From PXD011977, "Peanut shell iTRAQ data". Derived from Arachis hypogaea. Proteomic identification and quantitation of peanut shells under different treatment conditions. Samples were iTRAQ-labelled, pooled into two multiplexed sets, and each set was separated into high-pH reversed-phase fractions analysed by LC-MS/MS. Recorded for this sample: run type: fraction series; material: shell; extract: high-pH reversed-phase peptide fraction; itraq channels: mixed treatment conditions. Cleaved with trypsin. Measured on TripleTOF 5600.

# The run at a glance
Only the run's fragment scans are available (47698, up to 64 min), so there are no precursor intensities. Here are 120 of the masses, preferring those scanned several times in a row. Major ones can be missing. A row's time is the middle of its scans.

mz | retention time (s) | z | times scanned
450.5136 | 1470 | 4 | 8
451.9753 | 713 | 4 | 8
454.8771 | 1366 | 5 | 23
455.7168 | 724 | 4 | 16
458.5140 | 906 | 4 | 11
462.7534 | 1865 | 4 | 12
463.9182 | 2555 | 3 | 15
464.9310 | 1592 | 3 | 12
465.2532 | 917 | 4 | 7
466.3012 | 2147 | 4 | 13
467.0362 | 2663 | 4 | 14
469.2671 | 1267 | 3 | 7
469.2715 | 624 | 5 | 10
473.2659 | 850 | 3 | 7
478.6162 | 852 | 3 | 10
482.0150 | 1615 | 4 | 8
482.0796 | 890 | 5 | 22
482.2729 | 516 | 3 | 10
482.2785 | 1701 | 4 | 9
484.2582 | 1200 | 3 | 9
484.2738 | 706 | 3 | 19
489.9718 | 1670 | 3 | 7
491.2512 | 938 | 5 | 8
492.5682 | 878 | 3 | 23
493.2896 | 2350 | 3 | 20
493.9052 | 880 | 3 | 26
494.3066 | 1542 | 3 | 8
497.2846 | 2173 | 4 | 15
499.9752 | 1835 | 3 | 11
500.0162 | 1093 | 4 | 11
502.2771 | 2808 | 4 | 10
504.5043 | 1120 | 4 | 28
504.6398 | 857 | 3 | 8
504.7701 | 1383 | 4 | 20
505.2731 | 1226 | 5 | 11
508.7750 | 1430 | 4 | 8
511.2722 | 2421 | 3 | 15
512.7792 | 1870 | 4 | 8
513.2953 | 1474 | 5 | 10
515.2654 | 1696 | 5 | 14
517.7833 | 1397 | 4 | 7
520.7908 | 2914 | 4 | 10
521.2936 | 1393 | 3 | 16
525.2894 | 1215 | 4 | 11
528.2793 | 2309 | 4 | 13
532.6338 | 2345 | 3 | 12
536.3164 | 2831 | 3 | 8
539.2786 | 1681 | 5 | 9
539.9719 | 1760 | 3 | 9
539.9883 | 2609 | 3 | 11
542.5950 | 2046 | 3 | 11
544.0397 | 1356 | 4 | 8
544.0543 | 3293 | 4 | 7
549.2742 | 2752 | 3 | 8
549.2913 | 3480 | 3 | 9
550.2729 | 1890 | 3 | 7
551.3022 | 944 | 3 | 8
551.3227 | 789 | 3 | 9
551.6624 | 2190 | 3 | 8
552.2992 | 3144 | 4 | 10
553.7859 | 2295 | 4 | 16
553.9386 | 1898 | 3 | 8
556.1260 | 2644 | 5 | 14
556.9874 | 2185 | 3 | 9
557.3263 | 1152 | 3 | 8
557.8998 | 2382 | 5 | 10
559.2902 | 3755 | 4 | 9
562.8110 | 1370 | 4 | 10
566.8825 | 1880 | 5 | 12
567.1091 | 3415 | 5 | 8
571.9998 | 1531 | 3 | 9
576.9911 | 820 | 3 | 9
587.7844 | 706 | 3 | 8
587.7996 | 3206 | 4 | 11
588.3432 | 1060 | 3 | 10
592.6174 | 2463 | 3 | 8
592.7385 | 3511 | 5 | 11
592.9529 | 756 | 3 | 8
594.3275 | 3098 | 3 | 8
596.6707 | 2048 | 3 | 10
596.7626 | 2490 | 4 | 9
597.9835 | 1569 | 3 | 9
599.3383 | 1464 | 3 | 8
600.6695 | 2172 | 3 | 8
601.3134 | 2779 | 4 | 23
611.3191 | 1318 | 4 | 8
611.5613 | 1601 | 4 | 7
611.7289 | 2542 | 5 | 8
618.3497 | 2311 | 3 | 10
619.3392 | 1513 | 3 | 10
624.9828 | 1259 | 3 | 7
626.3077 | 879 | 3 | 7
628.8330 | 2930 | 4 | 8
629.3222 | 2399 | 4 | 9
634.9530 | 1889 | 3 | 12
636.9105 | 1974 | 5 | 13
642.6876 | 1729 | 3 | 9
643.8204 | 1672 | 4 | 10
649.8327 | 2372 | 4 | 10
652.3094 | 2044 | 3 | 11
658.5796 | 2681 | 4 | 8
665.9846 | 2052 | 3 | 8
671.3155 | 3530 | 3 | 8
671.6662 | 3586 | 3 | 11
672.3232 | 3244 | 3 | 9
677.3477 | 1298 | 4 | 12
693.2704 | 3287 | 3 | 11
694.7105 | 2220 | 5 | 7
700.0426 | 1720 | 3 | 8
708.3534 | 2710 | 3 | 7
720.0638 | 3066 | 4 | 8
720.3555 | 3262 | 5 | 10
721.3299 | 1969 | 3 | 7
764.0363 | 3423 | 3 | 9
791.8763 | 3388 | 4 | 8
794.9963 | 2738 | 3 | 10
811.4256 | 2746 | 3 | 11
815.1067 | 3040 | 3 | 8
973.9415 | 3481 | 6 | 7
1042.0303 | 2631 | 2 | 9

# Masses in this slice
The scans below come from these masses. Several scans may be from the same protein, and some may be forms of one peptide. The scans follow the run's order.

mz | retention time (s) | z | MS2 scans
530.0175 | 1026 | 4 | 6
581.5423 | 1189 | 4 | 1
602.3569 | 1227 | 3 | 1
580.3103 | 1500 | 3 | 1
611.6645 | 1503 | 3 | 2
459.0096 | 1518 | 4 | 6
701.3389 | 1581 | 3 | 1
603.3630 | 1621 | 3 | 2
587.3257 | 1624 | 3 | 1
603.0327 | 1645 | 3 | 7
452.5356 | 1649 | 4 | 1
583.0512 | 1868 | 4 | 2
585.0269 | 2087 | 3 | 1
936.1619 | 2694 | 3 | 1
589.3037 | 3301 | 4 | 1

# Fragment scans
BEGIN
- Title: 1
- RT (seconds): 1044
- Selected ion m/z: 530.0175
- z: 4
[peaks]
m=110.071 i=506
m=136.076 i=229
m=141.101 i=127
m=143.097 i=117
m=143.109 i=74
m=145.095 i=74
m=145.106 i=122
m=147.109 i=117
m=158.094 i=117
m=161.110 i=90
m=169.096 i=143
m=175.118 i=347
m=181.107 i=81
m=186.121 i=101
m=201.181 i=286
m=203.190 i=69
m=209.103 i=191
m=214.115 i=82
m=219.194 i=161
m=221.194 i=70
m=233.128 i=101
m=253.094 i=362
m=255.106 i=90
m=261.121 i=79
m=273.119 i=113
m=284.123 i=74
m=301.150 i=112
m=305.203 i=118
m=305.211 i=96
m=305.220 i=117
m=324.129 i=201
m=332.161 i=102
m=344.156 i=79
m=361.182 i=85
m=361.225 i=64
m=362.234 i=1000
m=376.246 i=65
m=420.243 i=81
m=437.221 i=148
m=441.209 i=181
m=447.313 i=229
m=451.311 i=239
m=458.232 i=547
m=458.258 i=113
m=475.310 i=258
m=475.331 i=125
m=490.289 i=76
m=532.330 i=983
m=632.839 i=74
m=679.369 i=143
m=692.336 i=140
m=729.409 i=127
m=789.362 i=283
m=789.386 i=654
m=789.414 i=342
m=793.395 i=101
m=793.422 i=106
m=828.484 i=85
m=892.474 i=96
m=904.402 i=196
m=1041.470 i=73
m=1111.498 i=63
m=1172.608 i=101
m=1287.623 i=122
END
Assignments: 110.071 imm(H), 136.076 imm(Y), 141.101 int(AP-CO), 158.094 y1-NH3, 169.096 int(AP), 175.118 y1, 181.107 int(AH-CO), 186.121 int(NV-CO), 209.103 int(AH), 214.115 int(NV), 233.128 int(PY-CO), 253.094 int(HD), 261.121 int(PY), 273.119 y2-NH3, 284.123 int(PAD), 305.211 cleaved tag, 324.129 int(AHD), 332.161 int(PYA), 344.156 y3-NH3, 361.182 y3, 362.234 b1, 441.209 y4-NH3, 447.313 a2, 458.232 y4, 475.310 b2, 532.330 b3, 679.369 b4, 692.336 y6, 729.409 b5-CH4SO, 789.386 y7, 793.395 y14++, 793.422 b5, 828.484 b6-CH4SO, 892.474 b6, 904.402 y8, 1041.470 y9
ID: (+304.21)-GLGM(+15.99)NVIAHDPYAPADR
Assignment confidence: high
Source protein: D-3-phosphoglycerate dehydrogenase (Ahy_B09g099960, A0A444XV99)

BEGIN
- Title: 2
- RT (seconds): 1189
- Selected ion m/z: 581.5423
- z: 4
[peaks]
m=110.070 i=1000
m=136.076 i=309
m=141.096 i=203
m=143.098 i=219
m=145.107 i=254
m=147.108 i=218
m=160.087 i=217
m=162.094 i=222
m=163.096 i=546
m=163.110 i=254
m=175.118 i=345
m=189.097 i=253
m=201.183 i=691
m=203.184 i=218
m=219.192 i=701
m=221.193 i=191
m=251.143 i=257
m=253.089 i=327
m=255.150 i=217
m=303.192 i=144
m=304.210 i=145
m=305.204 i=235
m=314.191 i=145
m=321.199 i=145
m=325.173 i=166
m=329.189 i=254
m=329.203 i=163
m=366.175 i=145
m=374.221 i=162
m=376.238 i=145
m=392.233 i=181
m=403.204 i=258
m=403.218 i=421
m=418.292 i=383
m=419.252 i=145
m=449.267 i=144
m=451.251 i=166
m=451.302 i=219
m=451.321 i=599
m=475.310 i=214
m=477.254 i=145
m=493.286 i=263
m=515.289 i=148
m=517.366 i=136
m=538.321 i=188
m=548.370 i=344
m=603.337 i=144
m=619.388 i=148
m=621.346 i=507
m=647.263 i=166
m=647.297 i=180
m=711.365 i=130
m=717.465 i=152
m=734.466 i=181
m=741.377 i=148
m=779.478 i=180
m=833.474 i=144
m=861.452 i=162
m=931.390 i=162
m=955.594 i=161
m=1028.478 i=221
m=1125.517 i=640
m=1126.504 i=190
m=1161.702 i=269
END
Assignments: 110.070 imm(H), 175.118 y1, 255.150 y2-NH3, 366.175 int(IHD), 392.233 b1, 403.218 y3, 493.286 b2, 603.337 b3-H2O, 621.346 b3, 647.297 y5, 833.474 b5, 931.390 y7, 1028.478 y8, 1125.517 y9, 1126.504 y9 isotope
ID: (+304.21)-STQLVIHDPPFHEDMPR
Assignment confidence: high
Source protein: PRISE-like Rossmann-fold domain-containing protein (Ahy_A01g001048, A0A445ELW9)

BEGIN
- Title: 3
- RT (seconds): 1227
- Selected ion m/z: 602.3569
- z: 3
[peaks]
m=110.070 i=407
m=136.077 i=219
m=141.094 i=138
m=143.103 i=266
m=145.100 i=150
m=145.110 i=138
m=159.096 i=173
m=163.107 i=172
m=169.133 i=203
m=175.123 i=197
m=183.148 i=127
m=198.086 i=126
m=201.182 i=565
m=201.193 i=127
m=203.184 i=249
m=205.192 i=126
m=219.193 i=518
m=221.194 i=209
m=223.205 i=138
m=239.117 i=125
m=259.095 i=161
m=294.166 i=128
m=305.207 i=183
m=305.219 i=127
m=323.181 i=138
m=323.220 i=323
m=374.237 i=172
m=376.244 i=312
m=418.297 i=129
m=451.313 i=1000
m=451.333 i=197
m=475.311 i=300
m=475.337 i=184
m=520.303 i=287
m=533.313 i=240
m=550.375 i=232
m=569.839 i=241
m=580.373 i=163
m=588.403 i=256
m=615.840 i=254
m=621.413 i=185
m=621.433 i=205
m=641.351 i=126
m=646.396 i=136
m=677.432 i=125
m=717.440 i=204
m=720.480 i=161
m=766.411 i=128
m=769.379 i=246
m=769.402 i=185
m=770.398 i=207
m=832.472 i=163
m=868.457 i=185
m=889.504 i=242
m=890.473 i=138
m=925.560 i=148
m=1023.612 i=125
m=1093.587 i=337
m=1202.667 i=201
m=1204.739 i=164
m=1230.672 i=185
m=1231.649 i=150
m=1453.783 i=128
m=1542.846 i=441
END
Assignments: 305.207 cleaved tag, 376.244 b1, 451.313 y1, 475.311 b2, 550.375 y2, 588.403 b3, 621.433 y3, 717.440 b4, 720.480 y4, 832.472 b5, 889.504 b6
ID: (+304.21)-AVLEN(+0.98)GPVVAVK(+304.21)
Assignment confidence: high
Source protein: Protein kinase domain-containing protein (Ahy_B05g075458, A0A444Z1B0)

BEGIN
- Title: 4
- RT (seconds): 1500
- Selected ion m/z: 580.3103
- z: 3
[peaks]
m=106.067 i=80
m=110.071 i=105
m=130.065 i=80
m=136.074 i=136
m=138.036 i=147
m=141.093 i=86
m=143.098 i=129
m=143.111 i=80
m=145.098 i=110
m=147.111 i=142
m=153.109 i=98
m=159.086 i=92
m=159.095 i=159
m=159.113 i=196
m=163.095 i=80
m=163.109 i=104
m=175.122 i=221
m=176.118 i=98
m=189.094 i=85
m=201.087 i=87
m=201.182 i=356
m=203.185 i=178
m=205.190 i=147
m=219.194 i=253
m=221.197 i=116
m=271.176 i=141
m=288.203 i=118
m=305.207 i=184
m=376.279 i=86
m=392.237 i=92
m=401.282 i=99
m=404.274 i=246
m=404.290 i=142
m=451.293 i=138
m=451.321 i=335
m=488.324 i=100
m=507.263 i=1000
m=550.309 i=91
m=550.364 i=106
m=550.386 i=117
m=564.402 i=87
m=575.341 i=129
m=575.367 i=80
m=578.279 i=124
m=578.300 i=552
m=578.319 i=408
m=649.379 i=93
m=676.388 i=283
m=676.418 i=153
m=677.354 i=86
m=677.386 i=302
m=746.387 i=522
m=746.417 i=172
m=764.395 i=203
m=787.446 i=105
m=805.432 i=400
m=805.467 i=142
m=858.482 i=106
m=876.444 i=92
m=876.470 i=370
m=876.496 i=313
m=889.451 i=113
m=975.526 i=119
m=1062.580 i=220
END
Assignments: 175.122 y1, 201.087 int(AE), 271.176 y2-NH3, 288.203 y2, 305.207 cleaved tag, 392.237 b1, 401.282 y3, 488.324 y4, 507.263 b2, 550.309 a3, 575.341 y5, 578.300 b3, 649.379 a4, 676.388 y6, 677.386 b4, 746.387 b5-H2O, 764.395 b5, 787.446 y7-H2O, 805.432 y7, 858.482 y8-H2O, 876.470 y8, 975.526 y9, 1062.580 y10
ID: (+304.21)-SDAVSVAETSSILR
Assignment confidence: high
Source protein: Phosphotransferase (Ahy_B06g079825, A0A444YG84)

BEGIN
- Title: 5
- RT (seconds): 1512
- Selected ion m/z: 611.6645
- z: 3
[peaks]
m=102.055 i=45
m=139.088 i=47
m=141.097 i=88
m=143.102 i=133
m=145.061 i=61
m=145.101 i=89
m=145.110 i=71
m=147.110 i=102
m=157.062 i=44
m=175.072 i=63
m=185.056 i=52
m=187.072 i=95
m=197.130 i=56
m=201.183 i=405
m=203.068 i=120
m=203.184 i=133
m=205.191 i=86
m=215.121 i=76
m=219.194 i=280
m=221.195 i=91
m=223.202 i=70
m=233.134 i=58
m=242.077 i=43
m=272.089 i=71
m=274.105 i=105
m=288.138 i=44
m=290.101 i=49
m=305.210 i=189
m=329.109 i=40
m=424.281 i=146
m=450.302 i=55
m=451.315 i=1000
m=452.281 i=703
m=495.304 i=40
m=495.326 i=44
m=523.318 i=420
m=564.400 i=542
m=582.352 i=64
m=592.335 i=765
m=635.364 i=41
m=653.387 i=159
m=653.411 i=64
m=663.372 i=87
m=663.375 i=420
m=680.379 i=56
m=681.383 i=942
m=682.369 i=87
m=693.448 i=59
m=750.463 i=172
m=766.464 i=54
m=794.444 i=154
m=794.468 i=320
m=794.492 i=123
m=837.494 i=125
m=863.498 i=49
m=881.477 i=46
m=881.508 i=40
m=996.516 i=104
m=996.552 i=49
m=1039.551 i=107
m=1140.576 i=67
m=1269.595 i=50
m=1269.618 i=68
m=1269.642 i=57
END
Assignments: 102.055 imm(E), 145.061 int(SG), 175.072 int(SD-CO), 185.056 int(SD-H2O), 187.072 int(GE), 203.068 int(SD), 272.089 int(SDS-H2O), 274.105 int(SGE), 290.101 int(SDS), 305.210 cleaved tag, 424.281 a1, 451.315 y1, 452.281 b1, 495.326 a2, 523.318 b2, 564.400 y2, 582.352 a3, 592.335 b3-H2O, 653.387 a4, 663.375 b4-H2O, 681.383 b4, 682.369 y11-H2O++, 693.448 y3, 750.463 y4, 766.464 a5, 794.468 b5, 837.494 y5, 863.498 b6-H2O, 881.508 b6, 996.516 b7, 1039.551 y7, 1140.576 b9, 1269.618 b10
ID: (+304.21)-FASAISDSGEIK(+304.21)
Assignment confidence: high
Source protein: D-3-phosphoglycerate dehydrogenase (Ahy_B09g099960, A0A444XV99)

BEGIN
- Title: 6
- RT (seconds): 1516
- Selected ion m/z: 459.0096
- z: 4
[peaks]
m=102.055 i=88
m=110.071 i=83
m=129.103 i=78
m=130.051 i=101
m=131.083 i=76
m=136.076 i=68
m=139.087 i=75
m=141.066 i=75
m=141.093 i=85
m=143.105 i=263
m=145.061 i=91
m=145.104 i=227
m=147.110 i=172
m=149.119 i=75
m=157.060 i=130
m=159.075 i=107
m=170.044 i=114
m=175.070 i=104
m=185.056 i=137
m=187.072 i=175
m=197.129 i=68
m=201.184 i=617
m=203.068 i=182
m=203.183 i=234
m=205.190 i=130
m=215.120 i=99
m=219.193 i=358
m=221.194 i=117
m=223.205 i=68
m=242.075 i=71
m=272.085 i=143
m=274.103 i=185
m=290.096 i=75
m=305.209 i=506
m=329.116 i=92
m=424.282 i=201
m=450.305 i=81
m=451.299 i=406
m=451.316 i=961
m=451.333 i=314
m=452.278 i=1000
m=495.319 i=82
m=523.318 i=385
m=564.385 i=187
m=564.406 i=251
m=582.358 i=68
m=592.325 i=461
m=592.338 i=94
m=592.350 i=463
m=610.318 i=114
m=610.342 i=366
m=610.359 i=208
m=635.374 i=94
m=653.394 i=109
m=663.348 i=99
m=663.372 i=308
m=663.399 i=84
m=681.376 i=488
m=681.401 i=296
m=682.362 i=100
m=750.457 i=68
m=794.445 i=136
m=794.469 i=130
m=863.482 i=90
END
Same neutral mass as scan 5, at another charge and at about the same time. The peaks in common include scan 5's b1, b2, b4, b5, y1, y2 and y4.
Assignments: 102.055 imm(E), 272.085 int(SDS-H2O), 274.103 int(SGE), 290.096 int(SDS), 305.209 cleaved tag, 424.282 a1, 451.316 y1, 452.278 b1, 495.319 a2, 523.318 b2, 564.406 y2, 582.358 a3, 592.338 b3-H2O, 610.342 b3, 653.394 a4, 663.372 b4-H2O, 681.376 b4, 682.362 y11-H2O++, 750.457 y4, 794.469 b5, 863.482 b6-H2O
ID: (+304.21)-FASAISDSGEIK(+304.21)
Assignment confidence: high
Source protein: D-3-phosphoglycerate dehydrogenase (Ahy_B09g099960, A0A444XV99)

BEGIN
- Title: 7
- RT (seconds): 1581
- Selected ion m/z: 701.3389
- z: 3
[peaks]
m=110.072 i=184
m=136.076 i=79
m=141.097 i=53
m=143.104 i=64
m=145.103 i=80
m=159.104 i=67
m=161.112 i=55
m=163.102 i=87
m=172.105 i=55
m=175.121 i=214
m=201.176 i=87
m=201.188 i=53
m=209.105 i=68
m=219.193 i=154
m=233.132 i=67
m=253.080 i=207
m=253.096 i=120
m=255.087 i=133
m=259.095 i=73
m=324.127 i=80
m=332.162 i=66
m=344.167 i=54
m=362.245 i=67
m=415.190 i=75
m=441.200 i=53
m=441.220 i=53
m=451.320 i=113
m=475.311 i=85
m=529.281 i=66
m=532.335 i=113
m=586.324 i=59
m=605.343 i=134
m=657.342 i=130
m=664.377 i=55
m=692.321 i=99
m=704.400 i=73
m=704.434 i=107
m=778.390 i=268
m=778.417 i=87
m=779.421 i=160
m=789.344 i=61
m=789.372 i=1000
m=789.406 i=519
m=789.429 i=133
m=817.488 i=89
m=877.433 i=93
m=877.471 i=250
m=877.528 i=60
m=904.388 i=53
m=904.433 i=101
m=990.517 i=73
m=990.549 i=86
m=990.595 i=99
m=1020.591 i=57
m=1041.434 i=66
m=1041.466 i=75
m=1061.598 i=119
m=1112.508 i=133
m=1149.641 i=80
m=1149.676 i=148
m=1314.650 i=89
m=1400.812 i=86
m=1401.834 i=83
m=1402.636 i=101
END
Against scan 1, this peptide measures about 15.05 Da lighter. Recurring here: scan 1's b2, b3, y1, y6 and y9.
Assignments: 110.072 imm(H), 136.076 imm(Y), 175.121 y1, 324.127 int(AHD), 332.162 int(PYA), 344.167 y3-NH3, 362.245 b1, 441.200 y4-NH3, 475.311 b2, 529.281 y5, 532.335 b3, 657.342 b10++, 692.321 y6, 778.390 b12-H2O++, 778.417 b5, 789.406 y7, 877.471 b6, 904.433 y8, 990.549 b7, 1041.466 y9, 1061.598 b8, 1112.508 y10
ID: (+304.21)-GLGMN(+0.98)VIAHDPYAPADR
Assignment confidence: fairly high
Source protein: D-3-phosphoglycerate dehydrogenase (Ahy_B09g099960, A0A444XV99)

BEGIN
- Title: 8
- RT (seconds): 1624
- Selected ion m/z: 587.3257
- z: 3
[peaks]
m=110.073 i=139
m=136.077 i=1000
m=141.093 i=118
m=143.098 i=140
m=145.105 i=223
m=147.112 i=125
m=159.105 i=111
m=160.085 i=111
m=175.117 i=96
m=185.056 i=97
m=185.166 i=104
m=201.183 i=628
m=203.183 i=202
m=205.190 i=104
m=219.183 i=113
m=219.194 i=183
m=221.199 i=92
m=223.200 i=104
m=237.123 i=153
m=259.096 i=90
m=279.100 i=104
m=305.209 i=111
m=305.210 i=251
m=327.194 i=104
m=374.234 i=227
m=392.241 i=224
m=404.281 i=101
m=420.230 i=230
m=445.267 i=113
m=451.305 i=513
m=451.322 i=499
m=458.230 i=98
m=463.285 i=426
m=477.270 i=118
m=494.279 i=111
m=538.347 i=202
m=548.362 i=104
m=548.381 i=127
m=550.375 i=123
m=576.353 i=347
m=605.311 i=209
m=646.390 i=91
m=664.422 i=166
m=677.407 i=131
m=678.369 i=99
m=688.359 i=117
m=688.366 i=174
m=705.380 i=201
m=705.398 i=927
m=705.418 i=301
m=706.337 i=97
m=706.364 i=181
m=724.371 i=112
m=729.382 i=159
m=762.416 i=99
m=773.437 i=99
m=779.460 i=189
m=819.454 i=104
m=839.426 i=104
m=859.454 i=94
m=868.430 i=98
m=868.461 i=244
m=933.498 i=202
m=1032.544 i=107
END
Assignments: 136.077 imm(Y), 305.210 cleaved tag, 392.241 b1, 445.267 b2-H2O, 451.322 y1, 463.285 b2, 548.362 a3, 550.375 y2, 576.353 b3, 664.422 y3, 677.407 a4, 705.418 b4, 762.416 y4-NH3, 779.460 y4, 868.461 b5
ID: (+304.21)-SALEYIDNVK(+304.21)
Assignment confidence: high
Source protein: Spermidine hydroxycinnamoyl transferase (Ahy_B06g084204, A0A444YRC8)

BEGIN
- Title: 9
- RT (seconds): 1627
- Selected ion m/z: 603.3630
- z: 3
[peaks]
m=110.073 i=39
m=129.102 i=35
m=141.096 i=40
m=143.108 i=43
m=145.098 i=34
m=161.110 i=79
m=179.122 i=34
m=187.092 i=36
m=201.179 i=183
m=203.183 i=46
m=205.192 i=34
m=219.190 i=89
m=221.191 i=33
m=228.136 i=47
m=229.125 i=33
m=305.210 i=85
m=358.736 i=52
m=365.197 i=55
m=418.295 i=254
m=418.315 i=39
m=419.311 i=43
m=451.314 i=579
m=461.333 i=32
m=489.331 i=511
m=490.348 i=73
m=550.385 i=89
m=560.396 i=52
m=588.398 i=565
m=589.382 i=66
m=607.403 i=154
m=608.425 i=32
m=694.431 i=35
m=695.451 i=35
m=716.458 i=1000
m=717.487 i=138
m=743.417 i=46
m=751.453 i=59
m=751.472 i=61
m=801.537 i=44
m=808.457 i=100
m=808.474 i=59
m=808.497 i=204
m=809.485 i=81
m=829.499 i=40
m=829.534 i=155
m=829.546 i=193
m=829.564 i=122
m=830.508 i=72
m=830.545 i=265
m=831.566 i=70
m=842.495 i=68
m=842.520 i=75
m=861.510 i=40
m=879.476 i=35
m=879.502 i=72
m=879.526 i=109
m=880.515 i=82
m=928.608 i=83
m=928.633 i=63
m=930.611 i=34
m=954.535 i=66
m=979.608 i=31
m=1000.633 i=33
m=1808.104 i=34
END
Assignments: 228.136 int(VQ), 305.210 cleaved tag, 418.295 b1, 451.314 y1, 461.333 a2, 489.331 b2, 550.385 y2, 560.396 a3, 588.398 b3, 607.403 y3, 694.431 y4, 716.458 b4, 751.453 y5, 801.537 a5, 808.474 y6, 809.485 y6 isotope, 829.546 b5, 830.545 b5 isotope, 861.510 y7-H2O, 879.526 y7, 880.515 y7 isotope, 928.608 b6
ID: (+304.21)-LAVQLVAGGSGVK(+304.21) isolated at M+1
Assignment confidence: fairly high
Source protein: D-3-phosphoglycerate dehydrogenase (Ahy_B09g099960, A0A444XV99)

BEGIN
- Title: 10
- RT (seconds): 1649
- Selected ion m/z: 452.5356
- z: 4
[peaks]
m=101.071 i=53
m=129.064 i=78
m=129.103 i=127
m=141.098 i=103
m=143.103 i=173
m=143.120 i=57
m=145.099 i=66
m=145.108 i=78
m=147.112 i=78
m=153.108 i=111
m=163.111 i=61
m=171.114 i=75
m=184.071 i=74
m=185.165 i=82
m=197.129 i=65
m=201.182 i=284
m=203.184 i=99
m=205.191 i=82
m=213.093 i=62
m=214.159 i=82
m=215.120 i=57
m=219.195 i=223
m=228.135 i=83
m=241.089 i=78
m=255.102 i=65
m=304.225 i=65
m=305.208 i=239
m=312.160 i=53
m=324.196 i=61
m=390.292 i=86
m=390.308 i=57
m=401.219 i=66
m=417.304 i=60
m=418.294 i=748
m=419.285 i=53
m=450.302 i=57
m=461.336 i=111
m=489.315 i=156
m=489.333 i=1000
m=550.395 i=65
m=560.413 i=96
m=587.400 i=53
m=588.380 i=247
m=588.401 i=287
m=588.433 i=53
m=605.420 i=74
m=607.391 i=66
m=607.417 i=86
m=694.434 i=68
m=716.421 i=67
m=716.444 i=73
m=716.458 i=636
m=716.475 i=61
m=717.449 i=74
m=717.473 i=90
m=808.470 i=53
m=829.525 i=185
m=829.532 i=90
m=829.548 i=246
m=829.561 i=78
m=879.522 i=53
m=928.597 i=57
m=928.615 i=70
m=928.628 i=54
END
Assignments: 101.071 imm(Q), 129.064 int(AG), 143.120 int(AV-CO), 171.114 int(AV), 228.135 int(VQ), 305.208 cleaved tag, 390.308 a1, 418.294 b1, 461.336 a2, 489.333 b2, 550.395 y2, 560.413 a3, 588.401 b3, 607.417 y3, 694.434 y4, 716.458 b4, 717.449 b4 isotope, 717.473 b4 isotope, 808.470 y6, 829.548 b5, 879.522 y7, 928.615 b6
ID: (+304.21)-LAVQLVAGGSGVK(+304.21)
Assignment confidence: high
Source protein: D-3-phosphoglycerate dehydrogenase (Ahy_B09g099960, A0A444XV99)

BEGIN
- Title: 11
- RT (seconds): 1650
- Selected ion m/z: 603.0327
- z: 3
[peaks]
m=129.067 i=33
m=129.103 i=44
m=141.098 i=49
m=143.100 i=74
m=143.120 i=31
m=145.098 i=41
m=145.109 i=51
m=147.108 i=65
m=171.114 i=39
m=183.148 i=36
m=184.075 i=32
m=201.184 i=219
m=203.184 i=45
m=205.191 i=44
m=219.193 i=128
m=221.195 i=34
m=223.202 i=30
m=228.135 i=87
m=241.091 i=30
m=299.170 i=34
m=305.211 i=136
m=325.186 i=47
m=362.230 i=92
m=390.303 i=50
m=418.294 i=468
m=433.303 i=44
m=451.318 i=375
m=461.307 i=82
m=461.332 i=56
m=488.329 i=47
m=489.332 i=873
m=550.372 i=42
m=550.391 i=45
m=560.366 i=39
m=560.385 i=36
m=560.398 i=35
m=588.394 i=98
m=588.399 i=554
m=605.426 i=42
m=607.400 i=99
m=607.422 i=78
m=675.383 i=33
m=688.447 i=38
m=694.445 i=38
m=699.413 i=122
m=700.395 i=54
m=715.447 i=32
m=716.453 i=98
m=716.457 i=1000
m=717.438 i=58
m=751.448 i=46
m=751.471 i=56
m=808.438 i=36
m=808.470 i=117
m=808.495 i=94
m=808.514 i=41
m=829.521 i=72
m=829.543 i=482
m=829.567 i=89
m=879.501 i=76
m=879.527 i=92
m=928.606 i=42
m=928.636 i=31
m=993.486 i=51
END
Same neutral mass as scan 10, in a different charge state and at about the same time. Shared peaks include scan 10's b2, b3, b4, b5, b6, y2, y4 and y7.
Assignments: 129.067 int(AG), 143.120 int(AV-CO), 171.114 int(AV), 228.135 int(VQ), 299.170 int(AVQ), 305.211 cleaved tag, 390.303 a1, 418.294 b1, 433.303 y1-H2O, 451.318 y1, 461.332 a2, 489.332 b2, 550.391 y2, 560.398 a3, 588.399 b3, 607.400 y3, 694.445 y4, 699.413 b4-NH3, 716.457 b4, 751.471 y5, 808.495 y6, 829.543 b5, 879.527 y7, 928.606 b6
ID: (+304.21)-LAVQLVAGGSGVK(+304.21)
Assignment confidence: high
Source protein: D-3-phosphoglycerate dehydrogenase (Ahy_B09g099960, A0A444XV99)

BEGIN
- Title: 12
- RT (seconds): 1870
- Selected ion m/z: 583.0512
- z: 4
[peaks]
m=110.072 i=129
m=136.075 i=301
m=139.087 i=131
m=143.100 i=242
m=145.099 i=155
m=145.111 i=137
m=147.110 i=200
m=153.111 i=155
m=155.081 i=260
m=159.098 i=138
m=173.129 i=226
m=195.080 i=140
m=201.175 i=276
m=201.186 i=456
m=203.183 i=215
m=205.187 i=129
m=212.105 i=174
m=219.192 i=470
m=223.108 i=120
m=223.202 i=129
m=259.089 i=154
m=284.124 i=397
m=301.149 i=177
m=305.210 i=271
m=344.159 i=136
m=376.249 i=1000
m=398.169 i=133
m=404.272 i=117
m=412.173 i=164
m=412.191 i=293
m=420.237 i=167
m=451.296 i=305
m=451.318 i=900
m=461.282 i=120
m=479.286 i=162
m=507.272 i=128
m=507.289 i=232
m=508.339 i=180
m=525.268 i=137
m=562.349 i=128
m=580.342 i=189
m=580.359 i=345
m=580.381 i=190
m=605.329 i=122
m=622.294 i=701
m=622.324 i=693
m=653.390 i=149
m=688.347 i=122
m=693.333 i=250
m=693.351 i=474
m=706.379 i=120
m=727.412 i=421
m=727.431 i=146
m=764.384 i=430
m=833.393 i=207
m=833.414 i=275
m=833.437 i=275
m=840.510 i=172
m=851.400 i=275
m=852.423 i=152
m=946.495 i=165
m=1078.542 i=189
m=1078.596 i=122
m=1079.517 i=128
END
Assignments: 284.124 int(PGE), 305.210 cleaved tag, 376.249 b1, 398.169 int(NPGE), 451.318 y1, 479.286 a2, 507.289 b2, 525.268 int(PGEQI), 562.349 y2-H2O, 580.359 y2, 622.324 b3, 693.351 b4, 727.431 y3, 764.384 b5, 833.414 b6-H2O, 840.510 y4, 946.495 b7-H2O, 1078.542 b8
ID: (+304.21)-AMDAASINPGEQIFEK(+304.21)
Assignment confidence: high
Source protein: Phosphotransferase (Ahy_B06g079825, A0A444YG84)

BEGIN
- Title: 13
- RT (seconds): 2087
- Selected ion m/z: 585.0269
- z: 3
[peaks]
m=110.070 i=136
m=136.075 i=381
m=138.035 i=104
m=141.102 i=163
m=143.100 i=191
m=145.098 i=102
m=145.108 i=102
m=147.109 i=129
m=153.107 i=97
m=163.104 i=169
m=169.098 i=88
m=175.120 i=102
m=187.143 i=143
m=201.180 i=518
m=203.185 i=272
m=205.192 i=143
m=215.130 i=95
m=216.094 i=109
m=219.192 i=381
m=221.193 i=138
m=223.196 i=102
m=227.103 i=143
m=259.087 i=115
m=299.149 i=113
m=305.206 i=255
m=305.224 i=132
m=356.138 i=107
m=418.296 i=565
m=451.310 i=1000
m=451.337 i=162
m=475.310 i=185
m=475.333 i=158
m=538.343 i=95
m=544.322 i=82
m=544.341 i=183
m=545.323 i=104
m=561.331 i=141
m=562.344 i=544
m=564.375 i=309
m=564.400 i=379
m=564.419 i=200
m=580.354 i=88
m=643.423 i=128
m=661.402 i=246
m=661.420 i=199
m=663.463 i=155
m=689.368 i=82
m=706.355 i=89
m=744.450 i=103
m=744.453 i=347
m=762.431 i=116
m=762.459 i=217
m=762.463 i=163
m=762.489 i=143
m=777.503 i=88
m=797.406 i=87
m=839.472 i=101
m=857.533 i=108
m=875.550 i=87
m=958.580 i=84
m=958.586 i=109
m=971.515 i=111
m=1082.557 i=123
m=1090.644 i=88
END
Assignments: 305.206 cleaved tag, 418.296 b1, 451.310 y1, 475.310 b2, 538.343 y7-NH3++, 544.341 b3-H2O, 562.344 b3, 564.400 y2, 643.423 b4-H2O, 661.420 b4, 663.463 y3, 744.453 b5-H2O, 762.463 b5, 777.503 y4, 857.533 b6-H2O, 875.550 b6, 958.586 b7-H2O, 1090.644 b8
ID: (+304.21)-IGSVTLTNVLK(+304.21)
Assignment confidence: high
Source protein: D-cysteine desulfhydrase (Ahy_B02g059782, A0A445AH65)

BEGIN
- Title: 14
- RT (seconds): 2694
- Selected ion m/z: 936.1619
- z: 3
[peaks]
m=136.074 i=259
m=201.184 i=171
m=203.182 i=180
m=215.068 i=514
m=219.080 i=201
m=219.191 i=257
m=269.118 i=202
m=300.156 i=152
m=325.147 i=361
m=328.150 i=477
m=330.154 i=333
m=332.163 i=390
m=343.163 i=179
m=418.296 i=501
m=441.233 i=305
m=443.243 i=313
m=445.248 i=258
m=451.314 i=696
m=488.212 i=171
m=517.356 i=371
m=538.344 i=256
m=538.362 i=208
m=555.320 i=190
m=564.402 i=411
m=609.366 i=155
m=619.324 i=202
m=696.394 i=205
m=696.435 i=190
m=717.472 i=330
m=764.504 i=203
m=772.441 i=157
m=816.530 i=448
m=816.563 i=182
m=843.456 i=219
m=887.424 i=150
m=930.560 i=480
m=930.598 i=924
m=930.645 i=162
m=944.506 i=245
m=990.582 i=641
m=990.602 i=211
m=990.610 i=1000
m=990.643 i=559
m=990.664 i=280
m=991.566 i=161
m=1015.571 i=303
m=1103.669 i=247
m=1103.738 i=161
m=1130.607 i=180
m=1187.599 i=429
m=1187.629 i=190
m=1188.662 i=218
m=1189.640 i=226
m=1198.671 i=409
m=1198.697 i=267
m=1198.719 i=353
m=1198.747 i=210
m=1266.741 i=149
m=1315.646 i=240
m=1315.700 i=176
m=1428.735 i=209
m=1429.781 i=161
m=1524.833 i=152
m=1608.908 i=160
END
Assignments: -
ID: unidentified

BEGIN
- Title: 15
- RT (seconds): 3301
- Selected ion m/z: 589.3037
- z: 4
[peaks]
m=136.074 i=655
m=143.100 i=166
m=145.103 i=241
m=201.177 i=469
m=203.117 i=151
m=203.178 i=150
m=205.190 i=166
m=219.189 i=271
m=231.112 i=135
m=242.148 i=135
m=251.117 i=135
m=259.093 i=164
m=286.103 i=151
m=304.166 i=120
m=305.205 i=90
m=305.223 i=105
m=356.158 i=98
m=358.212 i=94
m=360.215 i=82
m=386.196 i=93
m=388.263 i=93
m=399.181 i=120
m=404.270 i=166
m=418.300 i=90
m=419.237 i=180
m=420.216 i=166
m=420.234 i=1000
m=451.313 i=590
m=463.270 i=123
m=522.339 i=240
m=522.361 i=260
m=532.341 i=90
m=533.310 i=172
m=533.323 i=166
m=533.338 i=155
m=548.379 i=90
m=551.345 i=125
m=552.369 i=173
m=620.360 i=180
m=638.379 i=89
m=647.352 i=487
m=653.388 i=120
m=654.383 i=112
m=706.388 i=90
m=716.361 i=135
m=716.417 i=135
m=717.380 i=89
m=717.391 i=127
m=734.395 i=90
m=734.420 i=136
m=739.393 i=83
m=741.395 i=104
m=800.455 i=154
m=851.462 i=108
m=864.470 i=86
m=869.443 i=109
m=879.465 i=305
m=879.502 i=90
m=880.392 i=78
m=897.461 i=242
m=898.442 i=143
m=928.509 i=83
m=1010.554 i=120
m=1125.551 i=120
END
Assignments: 136.074 imm(Y), 242.148 int(LQ), 305.205 cleaved tag, 420.234 b1, 451.313 y1, 522.361 y2, 533.323 b2, 647.352 b3, 653.388 y3, 706.388 a4, 716.361 b4-H2O, 717.380 b4-NH3, 734.395 b4, 800.455 y4, 879.465 b5-H2O, 880.392 b5-NH3, 897.461 b5, 928.509 y5, 1010.554 b6, 1125.551 b7
ID: (+304.21)-DLNSYIDSTLQFMAK(+304.21)
Assignment confidence: high
Source protein: Lachrymatory-factor synthase (Ahy_B10g104784, A0A444X6F8)

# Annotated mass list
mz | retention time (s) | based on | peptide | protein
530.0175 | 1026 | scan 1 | (+304.21)-GLGM(+15.99)NVIAHDPYAPADR | D-3-phosphoglycerate dehydrogenase (A0A444XV99)
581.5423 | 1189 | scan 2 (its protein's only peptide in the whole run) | (+304.21)-STQLVIHDPPFHEDMPR | PRISE-like Rossmann-fold domain-containing protein (A0A445ELW9) (rests on one peptide)
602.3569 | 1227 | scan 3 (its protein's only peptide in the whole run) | (+304.21)-AVLEN(+0.98)GPVVAVK(+304.21) | Protein kinase domain-containing protein (A0A444Z1B0) (rests on one peptide)
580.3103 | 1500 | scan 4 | (+304.21)-SDAVSVAETSSILR | Phosphotransferase (A0A444YG84)
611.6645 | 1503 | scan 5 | (+304.21)-FASAISDSGEIK(+304.21) | D-3-phosphoglycerate dehydrogenase (A0A444XV99)
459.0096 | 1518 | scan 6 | (+304.21)-FASAISDSGEIK(+304.21) | D-3-phosphoglycerate dehydrogenase (A0A444XV99)
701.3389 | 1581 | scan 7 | (+304.21)-GLGMN(+0.98)VIAHDPYAPADR | D-3-phosphoglycerate dehydrogenase (A0A444XV99)
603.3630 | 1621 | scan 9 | (+304.21)-LAVQLVAGGSGVK(+304.21) isolated at M+1 | D-3-phosphoglycerate dehydrogenase (A0A444XV99)
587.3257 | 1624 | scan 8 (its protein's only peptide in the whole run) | (+304.21)-SALEYIDNVK(+304.21) | Spermidine hydroxycinnamoyl transferase (A0A444YRC8) (rests on one peptide)
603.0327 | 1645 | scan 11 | (+304.21)-LAVQLVAGGSGVK(+304.21) | D-3-phosphoglycerate dehydrogenase (A0A444XV99)
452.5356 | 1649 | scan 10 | (+304.21)-LAVQLVAGGSGVK(+304.21) | D-3-phosphoglycerate dehydrogenase (A0A444XV99)
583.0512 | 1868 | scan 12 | (+304.21)-AMDAASINPGEQIFEK(+304.21) | Phosphotransferase (A0A444YG84)
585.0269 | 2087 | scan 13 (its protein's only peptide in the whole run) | (+304.21)-IGSVTLTNVLK(+304.21) | D-cysteine desulfhydrase (A0A445AH65) (rests on one peptide)
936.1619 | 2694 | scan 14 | unknown | -
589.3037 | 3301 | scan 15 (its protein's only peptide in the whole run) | (+304.21)-DLNSYIDSTLQFMAK(+304.21) | Lachrymatory-factor synthase (A0A444X6F8) (rests on one peptide)

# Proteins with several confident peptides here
- Scans 1, 5, 6, 7, 9, 10 and 11: 3 peptides of D-3-phosphoglycerate dehydrogenase (Ahy_B09g099960, A0A444XV99). These scans cover residues 217-233, 394-406 and 488-499 of its 599 residues.
- Scans 4 and 12: 2 peptides of Phosphotransferase (Ahy_B06g079825, A0A444YG84). These scans cover residues 31-44 and 300-315 of its 608 residues.